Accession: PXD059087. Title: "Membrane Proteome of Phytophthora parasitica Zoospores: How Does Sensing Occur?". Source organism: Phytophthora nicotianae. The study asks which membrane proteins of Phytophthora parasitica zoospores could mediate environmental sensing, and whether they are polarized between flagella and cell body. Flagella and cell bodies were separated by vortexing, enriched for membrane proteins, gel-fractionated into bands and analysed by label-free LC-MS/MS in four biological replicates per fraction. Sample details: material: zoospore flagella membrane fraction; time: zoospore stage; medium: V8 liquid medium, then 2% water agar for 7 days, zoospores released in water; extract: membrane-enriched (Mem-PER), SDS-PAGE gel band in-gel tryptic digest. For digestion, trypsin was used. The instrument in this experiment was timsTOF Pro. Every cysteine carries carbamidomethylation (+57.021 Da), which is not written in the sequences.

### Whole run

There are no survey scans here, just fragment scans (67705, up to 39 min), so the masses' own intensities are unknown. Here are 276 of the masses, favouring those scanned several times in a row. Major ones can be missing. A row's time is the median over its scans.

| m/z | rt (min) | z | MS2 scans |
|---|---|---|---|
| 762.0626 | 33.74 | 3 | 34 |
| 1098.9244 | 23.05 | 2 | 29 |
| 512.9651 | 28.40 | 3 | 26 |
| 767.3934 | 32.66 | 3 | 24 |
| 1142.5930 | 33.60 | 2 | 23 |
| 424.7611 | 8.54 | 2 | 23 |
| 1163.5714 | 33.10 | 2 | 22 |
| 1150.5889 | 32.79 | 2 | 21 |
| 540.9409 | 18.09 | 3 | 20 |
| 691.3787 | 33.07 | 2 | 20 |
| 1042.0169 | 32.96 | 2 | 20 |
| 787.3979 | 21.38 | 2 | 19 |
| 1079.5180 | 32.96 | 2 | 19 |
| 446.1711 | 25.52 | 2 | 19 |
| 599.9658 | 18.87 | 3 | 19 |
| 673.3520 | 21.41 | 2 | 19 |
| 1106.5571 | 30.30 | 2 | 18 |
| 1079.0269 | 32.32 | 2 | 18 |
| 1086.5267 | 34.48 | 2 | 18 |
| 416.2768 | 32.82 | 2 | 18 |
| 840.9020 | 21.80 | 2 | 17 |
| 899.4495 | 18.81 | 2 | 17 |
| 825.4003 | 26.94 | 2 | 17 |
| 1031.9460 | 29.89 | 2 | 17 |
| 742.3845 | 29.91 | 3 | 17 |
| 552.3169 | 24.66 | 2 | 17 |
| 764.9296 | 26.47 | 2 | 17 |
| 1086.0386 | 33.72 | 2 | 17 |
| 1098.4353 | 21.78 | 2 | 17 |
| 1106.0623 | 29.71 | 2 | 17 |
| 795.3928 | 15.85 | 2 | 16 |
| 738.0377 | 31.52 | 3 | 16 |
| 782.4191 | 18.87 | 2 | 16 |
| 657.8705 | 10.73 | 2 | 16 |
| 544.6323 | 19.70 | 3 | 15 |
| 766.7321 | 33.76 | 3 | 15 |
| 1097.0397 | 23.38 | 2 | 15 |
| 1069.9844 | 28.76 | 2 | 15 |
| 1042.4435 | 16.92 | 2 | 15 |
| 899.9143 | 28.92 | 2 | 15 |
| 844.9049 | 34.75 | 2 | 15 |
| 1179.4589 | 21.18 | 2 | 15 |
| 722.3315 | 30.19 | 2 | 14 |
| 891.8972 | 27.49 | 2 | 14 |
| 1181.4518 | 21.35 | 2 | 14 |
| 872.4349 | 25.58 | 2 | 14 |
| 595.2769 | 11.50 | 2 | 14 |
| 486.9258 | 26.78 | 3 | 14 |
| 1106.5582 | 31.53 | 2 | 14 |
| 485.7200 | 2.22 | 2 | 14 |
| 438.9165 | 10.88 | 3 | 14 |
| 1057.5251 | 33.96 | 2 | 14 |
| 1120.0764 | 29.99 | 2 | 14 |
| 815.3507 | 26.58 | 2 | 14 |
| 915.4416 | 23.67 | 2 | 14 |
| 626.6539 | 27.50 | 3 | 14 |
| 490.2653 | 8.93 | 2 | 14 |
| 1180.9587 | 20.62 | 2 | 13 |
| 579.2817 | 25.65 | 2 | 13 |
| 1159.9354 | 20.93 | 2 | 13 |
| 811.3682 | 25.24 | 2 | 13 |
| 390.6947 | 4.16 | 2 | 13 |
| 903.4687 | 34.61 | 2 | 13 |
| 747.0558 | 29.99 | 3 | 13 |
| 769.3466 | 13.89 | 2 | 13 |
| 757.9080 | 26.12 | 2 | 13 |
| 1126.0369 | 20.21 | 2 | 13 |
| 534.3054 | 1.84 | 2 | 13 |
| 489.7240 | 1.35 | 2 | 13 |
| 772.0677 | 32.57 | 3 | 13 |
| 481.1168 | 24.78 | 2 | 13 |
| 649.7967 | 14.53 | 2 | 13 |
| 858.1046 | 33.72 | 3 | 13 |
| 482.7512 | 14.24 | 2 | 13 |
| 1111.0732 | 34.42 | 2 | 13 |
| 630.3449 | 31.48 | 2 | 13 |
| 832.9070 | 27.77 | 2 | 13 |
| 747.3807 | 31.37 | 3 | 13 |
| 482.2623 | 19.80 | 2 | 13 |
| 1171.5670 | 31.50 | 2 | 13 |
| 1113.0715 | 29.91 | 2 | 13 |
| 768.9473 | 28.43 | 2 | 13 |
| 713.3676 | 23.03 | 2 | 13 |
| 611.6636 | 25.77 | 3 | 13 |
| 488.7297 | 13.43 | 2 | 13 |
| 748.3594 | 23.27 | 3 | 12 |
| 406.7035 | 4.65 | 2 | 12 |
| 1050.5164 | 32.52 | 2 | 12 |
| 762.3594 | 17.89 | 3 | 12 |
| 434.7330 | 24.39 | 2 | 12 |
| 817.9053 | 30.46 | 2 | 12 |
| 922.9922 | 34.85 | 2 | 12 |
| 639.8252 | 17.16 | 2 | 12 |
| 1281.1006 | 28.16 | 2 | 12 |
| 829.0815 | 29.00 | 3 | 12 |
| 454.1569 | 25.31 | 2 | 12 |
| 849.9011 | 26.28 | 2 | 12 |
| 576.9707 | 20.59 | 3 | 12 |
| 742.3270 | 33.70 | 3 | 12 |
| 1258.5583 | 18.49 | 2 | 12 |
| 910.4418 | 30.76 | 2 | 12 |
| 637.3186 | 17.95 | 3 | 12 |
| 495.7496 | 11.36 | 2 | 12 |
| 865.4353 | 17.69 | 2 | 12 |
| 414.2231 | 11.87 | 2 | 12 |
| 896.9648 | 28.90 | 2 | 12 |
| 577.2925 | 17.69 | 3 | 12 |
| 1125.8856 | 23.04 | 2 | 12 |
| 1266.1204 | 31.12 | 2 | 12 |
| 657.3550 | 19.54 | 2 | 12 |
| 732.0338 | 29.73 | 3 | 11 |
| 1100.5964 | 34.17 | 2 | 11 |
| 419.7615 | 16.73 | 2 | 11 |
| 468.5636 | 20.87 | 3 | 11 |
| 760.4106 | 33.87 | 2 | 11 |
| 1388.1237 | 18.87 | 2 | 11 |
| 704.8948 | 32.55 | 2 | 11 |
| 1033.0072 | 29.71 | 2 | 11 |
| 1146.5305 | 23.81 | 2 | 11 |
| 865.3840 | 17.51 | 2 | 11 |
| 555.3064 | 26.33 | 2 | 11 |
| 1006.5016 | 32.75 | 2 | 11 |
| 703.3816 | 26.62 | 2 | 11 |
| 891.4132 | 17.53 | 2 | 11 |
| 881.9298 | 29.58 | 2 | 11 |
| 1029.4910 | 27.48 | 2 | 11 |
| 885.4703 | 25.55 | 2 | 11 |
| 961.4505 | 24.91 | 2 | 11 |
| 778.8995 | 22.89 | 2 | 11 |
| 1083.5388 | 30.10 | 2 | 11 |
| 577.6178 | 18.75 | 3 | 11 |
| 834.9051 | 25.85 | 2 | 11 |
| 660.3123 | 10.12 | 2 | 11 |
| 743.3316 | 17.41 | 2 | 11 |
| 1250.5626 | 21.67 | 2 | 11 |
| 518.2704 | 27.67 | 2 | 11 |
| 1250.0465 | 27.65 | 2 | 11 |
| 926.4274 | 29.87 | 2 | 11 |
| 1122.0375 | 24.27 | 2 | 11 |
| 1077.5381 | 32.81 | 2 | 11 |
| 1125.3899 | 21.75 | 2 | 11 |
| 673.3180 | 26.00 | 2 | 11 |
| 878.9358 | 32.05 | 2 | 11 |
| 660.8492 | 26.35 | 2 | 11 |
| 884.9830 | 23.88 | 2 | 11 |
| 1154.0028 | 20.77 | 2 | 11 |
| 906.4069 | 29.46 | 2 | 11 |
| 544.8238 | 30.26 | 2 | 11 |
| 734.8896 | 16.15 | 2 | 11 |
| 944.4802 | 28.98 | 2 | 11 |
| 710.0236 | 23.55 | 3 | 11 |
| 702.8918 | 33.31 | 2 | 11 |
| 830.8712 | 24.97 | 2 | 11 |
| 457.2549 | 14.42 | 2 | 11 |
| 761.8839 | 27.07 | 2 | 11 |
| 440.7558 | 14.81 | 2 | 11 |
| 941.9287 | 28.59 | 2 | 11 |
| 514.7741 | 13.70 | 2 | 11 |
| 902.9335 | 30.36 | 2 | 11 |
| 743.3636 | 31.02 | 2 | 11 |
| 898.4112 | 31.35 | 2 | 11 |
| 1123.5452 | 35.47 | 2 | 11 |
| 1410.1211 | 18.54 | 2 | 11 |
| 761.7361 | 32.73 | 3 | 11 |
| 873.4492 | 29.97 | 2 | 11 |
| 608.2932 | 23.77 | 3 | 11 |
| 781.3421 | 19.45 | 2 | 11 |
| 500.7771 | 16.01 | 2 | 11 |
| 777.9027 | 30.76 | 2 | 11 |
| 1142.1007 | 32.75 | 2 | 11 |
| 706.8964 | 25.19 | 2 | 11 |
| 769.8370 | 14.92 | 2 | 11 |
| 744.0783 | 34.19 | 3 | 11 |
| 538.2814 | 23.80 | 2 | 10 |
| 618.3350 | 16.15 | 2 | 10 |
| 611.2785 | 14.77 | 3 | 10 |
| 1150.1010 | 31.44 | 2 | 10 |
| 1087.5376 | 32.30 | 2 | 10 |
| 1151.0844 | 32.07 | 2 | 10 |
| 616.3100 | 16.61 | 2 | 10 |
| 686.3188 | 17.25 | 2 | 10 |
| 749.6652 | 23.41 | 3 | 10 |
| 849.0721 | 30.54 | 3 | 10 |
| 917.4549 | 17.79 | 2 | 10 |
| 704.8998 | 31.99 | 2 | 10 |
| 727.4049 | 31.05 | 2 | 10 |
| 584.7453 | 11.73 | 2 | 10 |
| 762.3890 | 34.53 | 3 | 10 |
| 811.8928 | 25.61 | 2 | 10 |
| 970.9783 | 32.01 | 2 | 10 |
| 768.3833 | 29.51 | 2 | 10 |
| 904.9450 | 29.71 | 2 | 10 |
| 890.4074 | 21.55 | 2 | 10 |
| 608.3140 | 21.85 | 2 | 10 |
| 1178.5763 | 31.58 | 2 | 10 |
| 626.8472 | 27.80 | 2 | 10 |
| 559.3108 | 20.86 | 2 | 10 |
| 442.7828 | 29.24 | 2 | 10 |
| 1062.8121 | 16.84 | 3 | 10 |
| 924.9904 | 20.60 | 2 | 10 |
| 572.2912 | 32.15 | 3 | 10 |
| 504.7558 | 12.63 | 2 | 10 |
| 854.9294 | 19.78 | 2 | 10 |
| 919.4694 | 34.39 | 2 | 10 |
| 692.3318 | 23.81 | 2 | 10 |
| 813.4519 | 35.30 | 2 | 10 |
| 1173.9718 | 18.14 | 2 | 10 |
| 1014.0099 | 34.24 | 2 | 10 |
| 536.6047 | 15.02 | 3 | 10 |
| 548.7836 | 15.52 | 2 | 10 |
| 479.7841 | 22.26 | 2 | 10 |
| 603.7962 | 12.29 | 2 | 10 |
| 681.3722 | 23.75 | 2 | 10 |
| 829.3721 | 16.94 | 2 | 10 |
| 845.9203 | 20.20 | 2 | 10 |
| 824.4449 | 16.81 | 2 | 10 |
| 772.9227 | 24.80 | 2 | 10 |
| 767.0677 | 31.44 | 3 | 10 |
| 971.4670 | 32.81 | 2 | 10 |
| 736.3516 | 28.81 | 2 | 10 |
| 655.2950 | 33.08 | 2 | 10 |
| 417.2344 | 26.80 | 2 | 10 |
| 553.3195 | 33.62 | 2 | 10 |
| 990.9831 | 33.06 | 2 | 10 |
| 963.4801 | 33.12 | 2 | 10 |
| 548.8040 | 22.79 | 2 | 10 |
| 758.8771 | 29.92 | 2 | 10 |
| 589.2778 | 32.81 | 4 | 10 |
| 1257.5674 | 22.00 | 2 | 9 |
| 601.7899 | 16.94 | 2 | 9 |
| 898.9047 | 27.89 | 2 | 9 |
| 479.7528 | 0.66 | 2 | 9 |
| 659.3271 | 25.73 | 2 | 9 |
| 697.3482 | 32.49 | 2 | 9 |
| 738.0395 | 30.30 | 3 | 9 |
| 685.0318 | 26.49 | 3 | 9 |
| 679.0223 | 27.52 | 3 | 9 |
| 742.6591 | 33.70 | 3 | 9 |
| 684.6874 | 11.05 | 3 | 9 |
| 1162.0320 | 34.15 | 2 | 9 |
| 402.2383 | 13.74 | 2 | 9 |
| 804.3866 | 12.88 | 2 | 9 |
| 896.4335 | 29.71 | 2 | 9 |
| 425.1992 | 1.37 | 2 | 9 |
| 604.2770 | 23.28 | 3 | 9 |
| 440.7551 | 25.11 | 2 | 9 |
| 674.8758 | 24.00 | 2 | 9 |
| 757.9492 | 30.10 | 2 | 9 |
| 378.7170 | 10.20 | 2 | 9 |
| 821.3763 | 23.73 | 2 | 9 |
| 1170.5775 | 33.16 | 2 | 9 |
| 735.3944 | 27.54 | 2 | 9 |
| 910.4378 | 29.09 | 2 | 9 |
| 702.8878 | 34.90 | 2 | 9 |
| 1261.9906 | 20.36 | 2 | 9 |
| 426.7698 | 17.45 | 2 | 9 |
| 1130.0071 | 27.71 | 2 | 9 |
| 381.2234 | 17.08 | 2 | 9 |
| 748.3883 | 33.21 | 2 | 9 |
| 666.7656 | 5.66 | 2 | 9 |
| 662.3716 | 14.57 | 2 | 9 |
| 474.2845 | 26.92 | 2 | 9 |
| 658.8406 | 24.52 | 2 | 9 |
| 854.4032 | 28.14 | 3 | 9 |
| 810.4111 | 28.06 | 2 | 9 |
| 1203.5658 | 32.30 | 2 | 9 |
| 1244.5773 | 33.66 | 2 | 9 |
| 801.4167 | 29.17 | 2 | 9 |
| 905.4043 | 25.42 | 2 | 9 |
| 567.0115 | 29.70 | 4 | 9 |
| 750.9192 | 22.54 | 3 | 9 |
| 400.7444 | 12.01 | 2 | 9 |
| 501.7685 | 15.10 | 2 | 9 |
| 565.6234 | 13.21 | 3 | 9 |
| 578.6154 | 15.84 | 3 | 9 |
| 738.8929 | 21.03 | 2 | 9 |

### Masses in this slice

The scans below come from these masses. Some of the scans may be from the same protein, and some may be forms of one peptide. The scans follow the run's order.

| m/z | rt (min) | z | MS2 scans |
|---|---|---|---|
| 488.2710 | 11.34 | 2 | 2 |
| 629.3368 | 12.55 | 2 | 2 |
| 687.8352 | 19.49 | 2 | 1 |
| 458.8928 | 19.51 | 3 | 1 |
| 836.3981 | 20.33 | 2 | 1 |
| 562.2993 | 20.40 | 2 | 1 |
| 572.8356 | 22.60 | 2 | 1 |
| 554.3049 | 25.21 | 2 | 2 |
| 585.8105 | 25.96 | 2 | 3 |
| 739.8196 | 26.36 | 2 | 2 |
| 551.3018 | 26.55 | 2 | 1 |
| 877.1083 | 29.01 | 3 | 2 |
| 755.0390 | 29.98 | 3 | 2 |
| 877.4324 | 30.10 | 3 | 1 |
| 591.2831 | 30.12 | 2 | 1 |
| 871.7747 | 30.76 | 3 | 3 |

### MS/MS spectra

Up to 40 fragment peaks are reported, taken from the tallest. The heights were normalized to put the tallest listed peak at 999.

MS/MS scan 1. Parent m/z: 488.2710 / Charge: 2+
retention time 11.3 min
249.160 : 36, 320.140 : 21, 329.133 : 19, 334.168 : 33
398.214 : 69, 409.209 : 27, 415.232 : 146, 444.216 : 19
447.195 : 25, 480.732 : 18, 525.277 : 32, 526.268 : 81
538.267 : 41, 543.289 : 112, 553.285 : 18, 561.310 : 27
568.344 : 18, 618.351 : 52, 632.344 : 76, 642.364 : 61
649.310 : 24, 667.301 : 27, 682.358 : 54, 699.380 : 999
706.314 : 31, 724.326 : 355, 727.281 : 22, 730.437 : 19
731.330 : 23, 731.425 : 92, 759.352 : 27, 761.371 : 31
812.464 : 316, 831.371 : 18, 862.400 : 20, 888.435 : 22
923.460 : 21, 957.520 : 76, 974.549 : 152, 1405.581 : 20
Peaks accounted for:
415.232,y4
543.289,y5
642.364,y6
699.380,y7
812.464,y8
561.310,b5
526.268,y5-NH3
682.358,y7-NH3
249.160,a2
Shortlist:
- YLGVQPGNK - confident

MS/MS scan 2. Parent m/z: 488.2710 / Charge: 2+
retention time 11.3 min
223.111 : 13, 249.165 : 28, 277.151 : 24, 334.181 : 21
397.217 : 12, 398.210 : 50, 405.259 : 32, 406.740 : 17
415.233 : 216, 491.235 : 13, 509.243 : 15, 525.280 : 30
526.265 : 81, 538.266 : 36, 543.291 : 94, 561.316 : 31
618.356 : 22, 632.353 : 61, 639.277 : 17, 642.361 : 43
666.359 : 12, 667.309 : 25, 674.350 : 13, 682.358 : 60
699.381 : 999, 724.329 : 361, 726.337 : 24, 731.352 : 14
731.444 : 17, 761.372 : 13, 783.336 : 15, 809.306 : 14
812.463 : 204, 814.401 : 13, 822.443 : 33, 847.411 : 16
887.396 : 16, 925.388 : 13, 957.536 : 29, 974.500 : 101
Same precursor as scan 1 and at about the same time. Shared peaks include that scan's b5, y4, y5, y6, y7 and y8.
Peaks accounted for:
415.233,y4
543.291,y5
642.361,y6
699.381,y7
812.463,y8
406.740,y8^2+
277.151,b2
334.181,b3
561.316,b5
398.210,y4-NH3
526.265,y5-NH3
682.358,y7-NH3
249.165,a2
Shortlist:
- YLGVQPGNK - confident

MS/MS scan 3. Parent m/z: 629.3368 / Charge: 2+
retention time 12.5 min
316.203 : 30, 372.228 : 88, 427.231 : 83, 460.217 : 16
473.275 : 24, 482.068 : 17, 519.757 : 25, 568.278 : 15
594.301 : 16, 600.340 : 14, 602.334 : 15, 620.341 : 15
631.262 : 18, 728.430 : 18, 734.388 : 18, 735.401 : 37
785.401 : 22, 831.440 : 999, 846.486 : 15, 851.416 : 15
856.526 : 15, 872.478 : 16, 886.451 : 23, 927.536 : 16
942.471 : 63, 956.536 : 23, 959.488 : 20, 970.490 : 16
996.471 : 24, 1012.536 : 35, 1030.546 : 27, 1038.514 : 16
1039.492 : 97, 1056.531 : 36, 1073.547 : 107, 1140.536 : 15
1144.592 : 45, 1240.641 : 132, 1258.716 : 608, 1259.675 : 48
Peaks accounted for:
372.228,y3
473.275,y4
620.341,y5
734.388,y7
831.440,y8
959.488,y9
1073.547,y10
1144.592,y11
427.231,b4
785.401,b8
886.451,b9
602.334,y5-H2O
942.471,y9-NH3
1056.531,y10-NH3
Shortlist:
- LANQPGGFTPQK - confident

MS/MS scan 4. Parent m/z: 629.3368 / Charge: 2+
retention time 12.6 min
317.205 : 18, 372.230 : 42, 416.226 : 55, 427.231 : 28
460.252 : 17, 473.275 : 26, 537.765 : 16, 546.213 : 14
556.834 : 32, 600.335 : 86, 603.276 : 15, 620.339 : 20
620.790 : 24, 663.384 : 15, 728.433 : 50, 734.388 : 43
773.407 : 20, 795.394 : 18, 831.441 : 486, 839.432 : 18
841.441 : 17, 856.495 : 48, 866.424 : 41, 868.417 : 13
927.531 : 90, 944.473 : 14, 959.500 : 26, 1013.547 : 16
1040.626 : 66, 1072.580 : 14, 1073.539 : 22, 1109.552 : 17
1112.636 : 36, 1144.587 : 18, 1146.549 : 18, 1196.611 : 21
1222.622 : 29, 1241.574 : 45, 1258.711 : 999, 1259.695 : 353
The same precursor as scan 3 and at about the same time. Recurring here: scan 3's y3, y4, y5, y7, y8, y9, y10 and y11.
Peaks accounted for:
372.230,y3
473.275,y4
620.339,y5
734.388,y7
831.441,y8
416.226,y8^2+
959.500,y9
1073.539,y10
1144.587,y11
427.231,b4
868.417,b9-H2O
Shortlist:
- LANQPGGFTPQK - confident
Probable co-eluting peptide: FALAQKPEQVK (2+, m/z 629.86): y5 600.335, y6 728.433, y7 856.495, y8 927.531, b9 1013.547

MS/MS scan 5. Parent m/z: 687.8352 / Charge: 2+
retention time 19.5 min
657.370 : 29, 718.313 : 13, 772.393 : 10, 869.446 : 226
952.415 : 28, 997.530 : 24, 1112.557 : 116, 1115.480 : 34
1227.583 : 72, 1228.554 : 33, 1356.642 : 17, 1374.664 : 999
Peaks accounted for:
657.370,y5
772.393,y6
869.446,y7
997.530,y8
1112.557,y9
1227.583,y10
718.313,b6
952.415,b8
1115.480,b9
1228.554,b10
1374.664,precursor
Shortlist:
- FDDKPDYAYLK - confident

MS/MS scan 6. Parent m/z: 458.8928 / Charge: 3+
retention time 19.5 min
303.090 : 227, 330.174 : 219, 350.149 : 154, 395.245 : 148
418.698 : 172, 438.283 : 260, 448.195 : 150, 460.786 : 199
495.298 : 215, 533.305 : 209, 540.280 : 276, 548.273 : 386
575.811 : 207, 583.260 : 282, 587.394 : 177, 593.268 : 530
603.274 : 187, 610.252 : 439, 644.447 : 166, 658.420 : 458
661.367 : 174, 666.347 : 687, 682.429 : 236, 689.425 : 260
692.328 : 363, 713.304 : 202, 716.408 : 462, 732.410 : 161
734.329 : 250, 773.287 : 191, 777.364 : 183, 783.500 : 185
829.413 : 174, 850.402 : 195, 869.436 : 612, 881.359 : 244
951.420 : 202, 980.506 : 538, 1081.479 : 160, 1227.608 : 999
Peaks accounted for:
869.436,y7
1227.608,y10
603.274,b5
881.359,b7
980.506,y8-NH3
548.273,y9-NH3^2+
610.252,internal PDYAY
Shortlist:
- FDDKPDYAYLK - fairly confident

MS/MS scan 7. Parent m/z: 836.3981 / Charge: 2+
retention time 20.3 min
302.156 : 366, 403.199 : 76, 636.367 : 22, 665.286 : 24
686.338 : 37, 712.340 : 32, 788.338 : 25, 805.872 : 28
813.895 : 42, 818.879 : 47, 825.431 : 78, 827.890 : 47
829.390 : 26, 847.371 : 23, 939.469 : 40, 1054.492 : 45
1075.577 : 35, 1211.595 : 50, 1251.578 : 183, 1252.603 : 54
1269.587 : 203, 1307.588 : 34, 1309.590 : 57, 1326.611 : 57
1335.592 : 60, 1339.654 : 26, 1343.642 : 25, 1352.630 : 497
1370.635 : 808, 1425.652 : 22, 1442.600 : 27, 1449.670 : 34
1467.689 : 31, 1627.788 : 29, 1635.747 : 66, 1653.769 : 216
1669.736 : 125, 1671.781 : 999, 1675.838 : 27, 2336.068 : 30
Peaks accounted for:
403.199,y3
712.340,b6
825.431,b7
939.469,b8
1054.492,b9
1269.587,b11
1370.635,b12
1467.689,b13
1251.578,b11-H2O
1352.630,b12-H2O
1449.670,b13-H2O
1671.781,precursor
Shortlist:
- RPTNNEINDNTTPW - confident

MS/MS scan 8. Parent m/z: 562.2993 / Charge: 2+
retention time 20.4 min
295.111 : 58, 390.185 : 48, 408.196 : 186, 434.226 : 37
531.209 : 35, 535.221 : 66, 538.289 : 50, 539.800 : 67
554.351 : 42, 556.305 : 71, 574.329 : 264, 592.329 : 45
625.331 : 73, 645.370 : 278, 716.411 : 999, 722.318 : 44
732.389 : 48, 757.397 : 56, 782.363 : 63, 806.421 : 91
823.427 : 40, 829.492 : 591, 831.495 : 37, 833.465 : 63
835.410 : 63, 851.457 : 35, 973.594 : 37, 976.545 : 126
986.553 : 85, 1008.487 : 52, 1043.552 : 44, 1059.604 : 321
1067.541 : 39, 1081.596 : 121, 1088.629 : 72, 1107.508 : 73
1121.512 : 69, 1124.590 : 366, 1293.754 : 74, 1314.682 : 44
Peaks accounted for:
574.329,y5
645.370,y6
716.411,y7
829.492,y8
976.545,y9
295.111,b2
408.196,b3
390.185,b3-H2O
Shortlist:
- M(ox)FLAASQAIR - confident

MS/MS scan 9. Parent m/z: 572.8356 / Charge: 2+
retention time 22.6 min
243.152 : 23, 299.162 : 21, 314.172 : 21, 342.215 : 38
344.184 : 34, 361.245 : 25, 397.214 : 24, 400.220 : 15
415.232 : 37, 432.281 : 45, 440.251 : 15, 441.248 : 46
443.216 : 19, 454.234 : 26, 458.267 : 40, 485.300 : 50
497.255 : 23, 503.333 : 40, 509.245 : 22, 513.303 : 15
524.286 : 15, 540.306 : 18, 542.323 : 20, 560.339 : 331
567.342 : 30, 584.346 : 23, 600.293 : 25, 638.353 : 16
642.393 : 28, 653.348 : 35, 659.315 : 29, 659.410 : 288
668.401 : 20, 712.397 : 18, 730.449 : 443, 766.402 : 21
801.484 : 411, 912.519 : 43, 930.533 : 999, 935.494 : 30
Peaks accounted for:
361.245,y3
432.281,y4
560.339,y6
659.410,y7
730.449,y8
801.484,y9
930.533,y10
344.184,b3
485.300,y5-H2O
542.323,y6-H2O
642.393,y7-NH3
912.519,y10-H2O
513.303,y11-H2O^2+
397.214,b4-H2O
766.402,b9-H2O
314.172,internal LEA
Shortlist:
- TLEAAVGAATLK - confident

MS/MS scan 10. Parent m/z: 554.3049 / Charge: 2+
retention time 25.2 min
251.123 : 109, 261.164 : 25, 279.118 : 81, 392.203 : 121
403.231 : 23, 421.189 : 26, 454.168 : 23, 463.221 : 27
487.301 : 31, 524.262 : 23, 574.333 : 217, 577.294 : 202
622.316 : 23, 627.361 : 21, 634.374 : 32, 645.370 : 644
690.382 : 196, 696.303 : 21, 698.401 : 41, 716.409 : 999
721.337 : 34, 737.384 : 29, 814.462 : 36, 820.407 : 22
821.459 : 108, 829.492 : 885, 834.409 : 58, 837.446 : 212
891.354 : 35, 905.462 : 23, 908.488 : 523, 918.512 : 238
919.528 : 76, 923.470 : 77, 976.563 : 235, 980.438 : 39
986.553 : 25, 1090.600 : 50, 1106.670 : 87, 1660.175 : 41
Compared with scan 8, this peptide measures about 15.99 Da lighter. Recurring here: scan 8's y5, y6, y7, y8 and y9. Moved by the same mass: that scan's b2 to 279.118, b3 to 392.203.
Peaks accounted for:
487.301,y4
574.333,y5
645.370,y6
716.409,y7
829.492,y8
976.563,y9
279.118,b2
392.203,b3
820.407,b8
627.361,y6-H2O
698.401,y7-H2O
251.123,a2
Shortlist:
- MFLAASQAIR - confident

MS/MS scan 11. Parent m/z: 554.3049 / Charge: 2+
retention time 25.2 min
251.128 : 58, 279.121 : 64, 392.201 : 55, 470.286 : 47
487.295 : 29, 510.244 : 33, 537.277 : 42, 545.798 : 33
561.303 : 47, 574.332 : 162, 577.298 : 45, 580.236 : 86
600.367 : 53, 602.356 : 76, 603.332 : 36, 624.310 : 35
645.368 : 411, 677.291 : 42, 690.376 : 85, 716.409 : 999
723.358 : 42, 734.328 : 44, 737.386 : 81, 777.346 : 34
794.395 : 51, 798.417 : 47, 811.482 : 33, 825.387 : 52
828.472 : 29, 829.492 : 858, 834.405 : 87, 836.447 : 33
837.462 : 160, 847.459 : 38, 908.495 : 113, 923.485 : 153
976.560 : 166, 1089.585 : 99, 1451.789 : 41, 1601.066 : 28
The same precursor as scan 10 and at about the same time. Shared peaks include that scan's b2, b3, y4, y5, y6, y7, y8 and y9.
Peaks accounted for:
487.295,y4
574.332,y5
645.368,y6
716.409,y7
829.492,y8
976.560,y9
279.121,b2
392.201,b3
811.482,y8-H2O
Shortlist:
- MFLAASQAIR - confident

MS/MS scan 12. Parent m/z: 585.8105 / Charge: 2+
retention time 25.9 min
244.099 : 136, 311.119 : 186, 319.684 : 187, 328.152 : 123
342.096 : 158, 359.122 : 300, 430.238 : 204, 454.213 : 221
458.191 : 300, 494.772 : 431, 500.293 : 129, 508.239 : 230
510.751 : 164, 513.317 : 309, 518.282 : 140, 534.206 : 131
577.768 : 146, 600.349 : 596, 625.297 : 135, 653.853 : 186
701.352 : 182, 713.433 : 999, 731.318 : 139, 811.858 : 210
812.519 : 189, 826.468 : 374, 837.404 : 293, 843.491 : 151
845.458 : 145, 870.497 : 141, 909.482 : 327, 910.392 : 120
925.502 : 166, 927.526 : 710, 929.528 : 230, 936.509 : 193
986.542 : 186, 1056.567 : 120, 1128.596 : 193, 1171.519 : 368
Peaks accounted for:
513.317,y5
600.349,y6
713.433,y7
927.526,y9
359.122,b3
458.191,b4
342.096,b3-NH3
Shortlist:
- DQDVISGLAPR - confident

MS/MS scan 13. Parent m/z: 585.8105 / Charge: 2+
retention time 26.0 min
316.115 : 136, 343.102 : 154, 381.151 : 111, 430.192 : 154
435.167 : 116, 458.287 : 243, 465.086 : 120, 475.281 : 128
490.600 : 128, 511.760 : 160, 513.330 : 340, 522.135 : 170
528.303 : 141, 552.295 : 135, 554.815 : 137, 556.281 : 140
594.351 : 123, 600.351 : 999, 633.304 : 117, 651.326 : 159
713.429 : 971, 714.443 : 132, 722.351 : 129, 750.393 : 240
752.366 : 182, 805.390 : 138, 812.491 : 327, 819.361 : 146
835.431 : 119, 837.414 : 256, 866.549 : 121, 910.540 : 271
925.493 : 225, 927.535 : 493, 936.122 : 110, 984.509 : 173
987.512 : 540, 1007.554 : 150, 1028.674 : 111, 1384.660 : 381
Same precursor as scan 12 and at about the same time. Shared peaks include scan 12's y6, y7 and y9.
Peaks accounted for:
600.351,y6
713.429,y7
812.491,y8
927.535,y9
528.303,y10^2+
Shortlist:
- DQDVISGLAPR - confident

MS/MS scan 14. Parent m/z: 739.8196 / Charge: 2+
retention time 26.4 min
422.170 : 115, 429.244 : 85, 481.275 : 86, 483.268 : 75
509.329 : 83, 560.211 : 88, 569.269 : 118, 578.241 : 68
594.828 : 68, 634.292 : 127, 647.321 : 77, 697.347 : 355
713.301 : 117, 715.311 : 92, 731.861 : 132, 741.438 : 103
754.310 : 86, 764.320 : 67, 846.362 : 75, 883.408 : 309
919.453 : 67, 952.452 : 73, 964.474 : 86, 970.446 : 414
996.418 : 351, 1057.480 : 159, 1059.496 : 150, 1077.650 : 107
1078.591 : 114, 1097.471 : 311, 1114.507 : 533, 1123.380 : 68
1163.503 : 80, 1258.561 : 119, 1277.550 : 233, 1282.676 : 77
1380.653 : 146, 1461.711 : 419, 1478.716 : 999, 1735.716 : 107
Peaks accounted for:
569.269,y5
697.347,y7
883.408,y8
970.446,y9
1057.480,y10
1114.507,y11
1277.550,y12
422.170,b4
952.452,y9-H2O
1097.471,y11-NH3
Shortlist:
- NSYGSSWGASGFMK - confident

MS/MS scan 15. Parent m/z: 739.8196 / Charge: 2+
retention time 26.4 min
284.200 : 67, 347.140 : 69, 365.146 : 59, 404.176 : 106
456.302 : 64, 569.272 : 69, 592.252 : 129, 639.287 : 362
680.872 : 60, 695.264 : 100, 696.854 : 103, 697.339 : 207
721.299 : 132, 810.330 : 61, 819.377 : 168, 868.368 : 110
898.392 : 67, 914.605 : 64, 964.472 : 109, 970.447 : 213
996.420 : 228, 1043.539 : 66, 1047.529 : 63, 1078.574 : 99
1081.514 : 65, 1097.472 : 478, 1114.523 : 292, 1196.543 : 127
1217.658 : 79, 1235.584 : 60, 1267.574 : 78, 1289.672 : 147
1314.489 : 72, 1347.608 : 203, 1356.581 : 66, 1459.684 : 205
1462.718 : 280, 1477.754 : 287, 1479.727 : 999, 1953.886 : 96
Same precursor as scan 14 and at about the same time. Recurring here: scan 14's y5, y7 and y9.
Peaks accounted for:
569.272,y5
697.339,y7
970.447,y9
639.287,y12^2+
365.146,b3
1097.472,y11-NH3
347.140,b3-H2O
Shortlist:
- NSYGSSWGASGFMK - fairly confident

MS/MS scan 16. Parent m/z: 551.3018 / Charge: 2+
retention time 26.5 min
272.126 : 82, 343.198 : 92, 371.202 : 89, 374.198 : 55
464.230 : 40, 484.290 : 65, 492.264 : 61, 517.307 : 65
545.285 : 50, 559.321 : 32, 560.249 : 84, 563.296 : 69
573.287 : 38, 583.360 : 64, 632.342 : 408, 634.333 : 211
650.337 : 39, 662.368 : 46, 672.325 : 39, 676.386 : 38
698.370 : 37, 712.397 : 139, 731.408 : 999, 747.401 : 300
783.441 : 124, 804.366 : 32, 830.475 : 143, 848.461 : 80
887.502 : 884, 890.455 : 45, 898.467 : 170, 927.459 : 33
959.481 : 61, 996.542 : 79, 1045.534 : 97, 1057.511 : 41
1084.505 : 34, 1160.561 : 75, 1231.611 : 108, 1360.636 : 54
Peaks accounted for:
517.307,y5
632.342,y6
731.408,y7
830.475,y8
887.502,y9
272.126,b3
698.370,b7
343.198,internal LTGA
Shortlist:
- DVGVVDLTGAR - confident

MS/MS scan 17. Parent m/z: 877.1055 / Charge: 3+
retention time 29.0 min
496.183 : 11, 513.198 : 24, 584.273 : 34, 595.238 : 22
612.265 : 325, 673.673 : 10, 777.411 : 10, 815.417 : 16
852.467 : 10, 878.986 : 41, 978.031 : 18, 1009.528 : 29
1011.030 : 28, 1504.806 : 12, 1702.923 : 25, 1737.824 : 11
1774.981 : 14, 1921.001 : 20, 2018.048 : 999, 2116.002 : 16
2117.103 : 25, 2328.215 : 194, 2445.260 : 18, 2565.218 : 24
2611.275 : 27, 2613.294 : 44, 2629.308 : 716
Peaks accounted for:
1702.923,y17
1921.001,y19
2018.048,y20
1009.528,y20^2+
2117.103,y21
2328.215,y23
513.198,b5
612.265,b6
595.238,b6-NH3
584.273,a6
2629.308,precursor
Shortlist:
- ADDPNVPM(ox)APTPAIEGVDHNGLVVGK - tentative

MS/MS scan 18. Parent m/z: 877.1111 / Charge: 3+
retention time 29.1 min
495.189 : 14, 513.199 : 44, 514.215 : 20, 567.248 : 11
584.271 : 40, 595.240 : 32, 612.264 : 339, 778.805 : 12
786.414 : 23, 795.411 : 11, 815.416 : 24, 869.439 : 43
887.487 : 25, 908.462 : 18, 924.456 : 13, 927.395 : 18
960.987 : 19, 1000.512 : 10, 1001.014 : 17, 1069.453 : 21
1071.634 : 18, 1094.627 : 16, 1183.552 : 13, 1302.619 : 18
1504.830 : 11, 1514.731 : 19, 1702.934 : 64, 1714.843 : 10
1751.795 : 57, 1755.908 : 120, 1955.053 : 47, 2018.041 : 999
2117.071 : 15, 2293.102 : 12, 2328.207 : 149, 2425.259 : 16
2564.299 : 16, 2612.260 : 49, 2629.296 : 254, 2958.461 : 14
Peaks accounted for:
1504.830,y15
1702.934,y17
887.487,y18^2+
960.987,y19^2+
2018.041,y20
2117.071,y21
2328.207,y23
513.199,b5
612.264,b6
927.395,b9
1755.908,y18-H2O
1000.512,y20-H2O^2+
1001.014,y20-NH3^2+
2425.259,y24-H2O
495.189,b5-H2O
595.240,b6-NH3
584.271,a6
2629.296,precursor
Shortlist:
- ADDPNVPM(ox)APTPAIEGVDHNGLVVGK - fairly confident

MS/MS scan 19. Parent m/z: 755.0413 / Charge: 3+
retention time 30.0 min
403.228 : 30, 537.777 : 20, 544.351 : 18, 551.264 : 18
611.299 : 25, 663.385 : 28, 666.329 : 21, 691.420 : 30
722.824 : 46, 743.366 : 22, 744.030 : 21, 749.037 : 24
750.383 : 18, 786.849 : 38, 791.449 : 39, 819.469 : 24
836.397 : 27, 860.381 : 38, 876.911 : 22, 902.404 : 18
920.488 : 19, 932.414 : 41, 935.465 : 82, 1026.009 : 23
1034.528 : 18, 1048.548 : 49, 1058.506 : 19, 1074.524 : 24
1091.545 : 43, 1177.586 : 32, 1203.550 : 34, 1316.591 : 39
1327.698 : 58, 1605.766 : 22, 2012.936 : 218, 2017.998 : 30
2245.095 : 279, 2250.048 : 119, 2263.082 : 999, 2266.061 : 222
Peaks accounted for: none
Shortlist: none found

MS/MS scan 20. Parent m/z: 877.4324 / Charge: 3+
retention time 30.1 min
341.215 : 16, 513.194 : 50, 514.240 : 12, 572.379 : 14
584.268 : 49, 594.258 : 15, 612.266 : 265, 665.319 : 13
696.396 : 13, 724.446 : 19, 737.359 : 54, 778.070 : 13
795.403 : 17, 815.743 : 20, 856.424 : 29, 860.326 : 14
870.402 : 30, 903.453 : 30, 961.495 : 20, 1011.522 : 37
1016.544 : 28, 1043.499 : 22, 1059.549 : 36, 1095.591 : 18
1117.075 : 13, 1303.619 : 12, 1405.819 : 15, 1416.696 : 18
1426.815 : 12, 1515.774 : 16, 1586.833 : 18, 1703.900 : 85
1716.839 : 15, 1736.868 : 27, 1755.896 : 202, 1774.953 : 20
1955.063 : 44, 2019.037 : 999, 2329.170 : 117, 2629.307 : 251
Relative to scan 18, this peptide measures about 0.96 Da heavier. Recurring here: scan 18's b5 and b6. Shifted by that mass: scan 18's y17 to 1703.900, y20 to 2019.037, y23 to 2329.170.
Peaks accounted for:
572.379,y6
1095.591,y11
1703.900,y17
1774.953,y18
961.495,y19^2+
2019.037,y20
1059.549,y21^2+
2329.170,y23
513.194,b5
612.266,b6
795.403,y16-NH3^2+
594.258,b6-H2O
584.268,a6
Shortlist:
- ADDPNVPM(ox)APTPAIEGVDHN(deam)GLVVGK - leaning

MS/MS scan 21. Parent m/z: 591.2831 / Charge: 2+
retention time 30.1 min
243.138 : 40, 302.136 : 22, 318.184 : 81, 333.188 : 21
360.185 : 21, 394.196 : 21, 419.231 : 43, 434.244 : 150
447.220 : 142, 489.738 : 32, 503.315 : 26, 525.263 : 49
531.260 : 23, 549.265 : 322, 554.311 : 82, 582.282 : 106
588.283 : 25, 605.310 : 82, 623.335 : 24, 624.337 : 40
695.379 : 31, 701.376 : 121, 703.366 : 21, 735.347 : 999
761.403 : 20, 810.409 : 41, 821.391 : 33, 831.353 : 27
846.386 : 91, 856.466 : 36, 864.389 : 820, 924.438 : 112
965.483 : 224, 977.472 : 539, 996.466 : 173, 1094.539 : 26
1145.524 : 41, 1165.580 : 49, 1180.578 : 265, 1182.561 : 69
Peaks accounted for:
333.188,y3
434.244,y4
549.265,y5
735.347,y6
864.389,y7
977.472,y8
318.184,b3
447.220,b4
531.260,y5-H2O
846.386,y7-H2O
419.231,a4
582.282,precursor-H2O^2+
Shortlist:
- GFLEWDTASR - confident

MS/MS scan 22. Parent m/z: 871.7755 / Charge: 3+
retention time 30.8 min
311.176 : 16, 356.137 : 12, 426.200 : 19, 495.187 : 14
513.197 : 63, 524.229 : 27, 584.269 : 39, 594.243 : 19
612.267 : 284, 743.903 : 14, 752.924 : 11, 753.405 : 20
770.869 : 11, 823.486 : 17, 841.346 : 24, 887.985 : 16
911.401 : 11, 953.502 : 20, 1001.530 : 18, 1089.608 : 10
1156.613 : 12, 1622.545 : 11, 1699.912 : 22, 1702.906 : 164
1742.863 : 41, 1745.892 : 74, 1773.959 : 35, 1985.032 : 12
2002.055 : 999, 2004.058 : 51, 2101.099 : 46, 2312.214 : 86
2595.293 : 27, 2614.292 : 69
Relative to scan 18, this peptide measures about 16.01 Da lighter. Shared peaks include scan 18's b5, b6 and y17. Shifted by that mass: scan 18's b9 to 911.401, y20 to 2002.055, y21 to 2101.099, y23 to 2312.214.
Peaks accounted for:
823.486,y8
752.924,y15^2+
1702.906,y17
1773.959,y18
2002.055,y20
1001.530,y20^2+
2101.099,y21
2312.214,y23
1156.613,y23^2+
513.197,b5
612.267,b6
911.401,b9
743.903,y15-H2O^2+
1985.032,y20-NH3
495.187,b5-H2O
584.269,a6
311.176,internal PNV
426.200,internal DPNV
Shortlist:
- ADDPNVPMAPTPAIEGVDHNGLVVGK - fairly confident

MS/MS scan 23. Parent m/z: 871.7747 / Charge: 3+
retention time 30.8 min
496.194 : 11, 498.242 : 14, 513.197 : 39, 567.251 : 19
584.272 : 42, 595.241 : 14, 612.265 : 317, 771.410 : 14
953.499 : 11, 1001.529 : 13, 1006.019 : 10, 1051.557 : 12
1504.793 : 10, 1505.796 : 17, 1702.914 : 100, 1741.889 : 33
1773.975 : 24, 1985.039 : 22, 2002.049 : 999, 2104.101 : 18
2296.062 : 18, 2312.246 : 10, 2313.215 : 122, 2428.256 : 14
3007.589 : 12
Same precursor as scan 22 and at about the same time. The peaks in common include scan 22's b5, b6, y17, y18, y20, y20^2+ and y23.
Peaks accounted for:
1702.914,y17
1773.975,y18
2002.049,y20
1001.529,y20^2+
2312.246,y23
771.410,y23^3+
513.197,b5
612.265,b6
1985.039,y20-NH3
595.241,b6-NH3
584.272,a6
498.242,internal PMAPT
Shortlist:
- ADDPNVPMAPTPAIEGVDHNGLVVGK - tentative

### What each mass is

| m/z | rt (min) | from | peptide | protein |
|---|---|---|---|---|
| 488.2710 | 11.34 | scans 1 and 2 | YLGVQPGNK | Tyrosine-protein kinase ephrin type A/B receptor-like domain-containing protein (W2G136) |
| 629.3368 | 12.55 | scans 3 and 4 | LANQPGGFTPQK | phenylalanine--tRNA ligase (A0A0W8CYC3) |
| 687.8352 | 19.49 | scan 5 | FDDKPDYAYLK | Casein kinase I (W2J5A9) |
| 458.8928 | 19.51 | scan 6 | FDDKPDYAYLK | Casein kinase I (W2J5A9) |
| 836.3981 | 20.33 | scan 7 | RPTNNEINDNTTPW | Tyrosine-protein kinase ephrin type A/B receptor-like domain-containing protein (W2G136) |
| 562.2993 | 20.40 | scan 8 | M(ox)FLAASQAIR | THEM6 protein (A0A0W8D990) |
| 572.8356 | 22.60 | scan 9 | TLEAAVGAATLK | phenylalanine--tRNA ligase (A0A0W8CYC3) |
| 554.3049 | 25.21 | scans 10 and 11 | MFLAASQAIR | THEM6 protein (A0A0W8D990) |
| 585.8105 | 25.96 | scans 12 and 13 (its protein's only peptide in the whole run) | DQDVISGLAPR | adenosine deaminase (W2MHI7) (rests on one peptide) |
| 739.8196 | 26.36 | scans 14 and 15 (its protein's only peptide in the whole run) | NSYGSSWGASGFMK | Peptidase C1A papain C-terminal domain-containing protein (W2KRW9) (rests on one peptide) |
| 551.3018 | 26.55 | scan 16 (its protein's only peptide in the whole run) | DVGVVDLTGAR | Uncharacterized protein (W2H8N0) (rests on one peptide) |
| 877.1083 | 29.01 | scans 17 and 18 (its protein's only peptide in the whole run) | ADDPNVPM(ox)APTPAIEGVDHNGLVVGK | Exportin-5 (W2GEZ8) (rests on one peptide) |
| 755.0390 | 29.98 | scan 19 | no label | - |
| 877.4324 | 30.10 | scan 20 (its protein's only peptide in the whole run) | ADDPNVPM(ox)APTPAIEGVDHN(deam)GLVVGK (uncertain) | Exportin-5 (W2GEZ8), if the peptide is right (rests on one peptide) |
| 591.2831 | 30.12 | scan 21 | GFLEWDTASR | THEM6 protein (A0A0W8D990) |
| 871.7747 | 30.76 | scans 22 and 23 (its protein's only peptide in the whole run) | ADDPNVPMAPTPAIEGVDHNGLVVGK | Exportin-5 (W2GEZ8) (rests on one peptide) |

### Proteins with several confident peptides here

- Scans 1, 2 and 7: 2 peptides of Tyrosine-protein kinase ephrin type A/B receptor-like domain-containing protein (L915_16894, W2G136). These scans cover residues 79-87 and 244-257 of its 257 residues.
- Scans 3, 4 and 9: 2 peptides of phenylalanine--tRNA ligase (AM587_10005970, A0A0W8CYC3). These scans cover residues 96-107 and 345-356 of its 502 residues.
- Scans 8, 10, 11 and 21: 2 peptides of THEM6 protein (AM587_10002134, A0A0W8D990). These scans cover residues 82-91 and 173-182 of its 223 residues.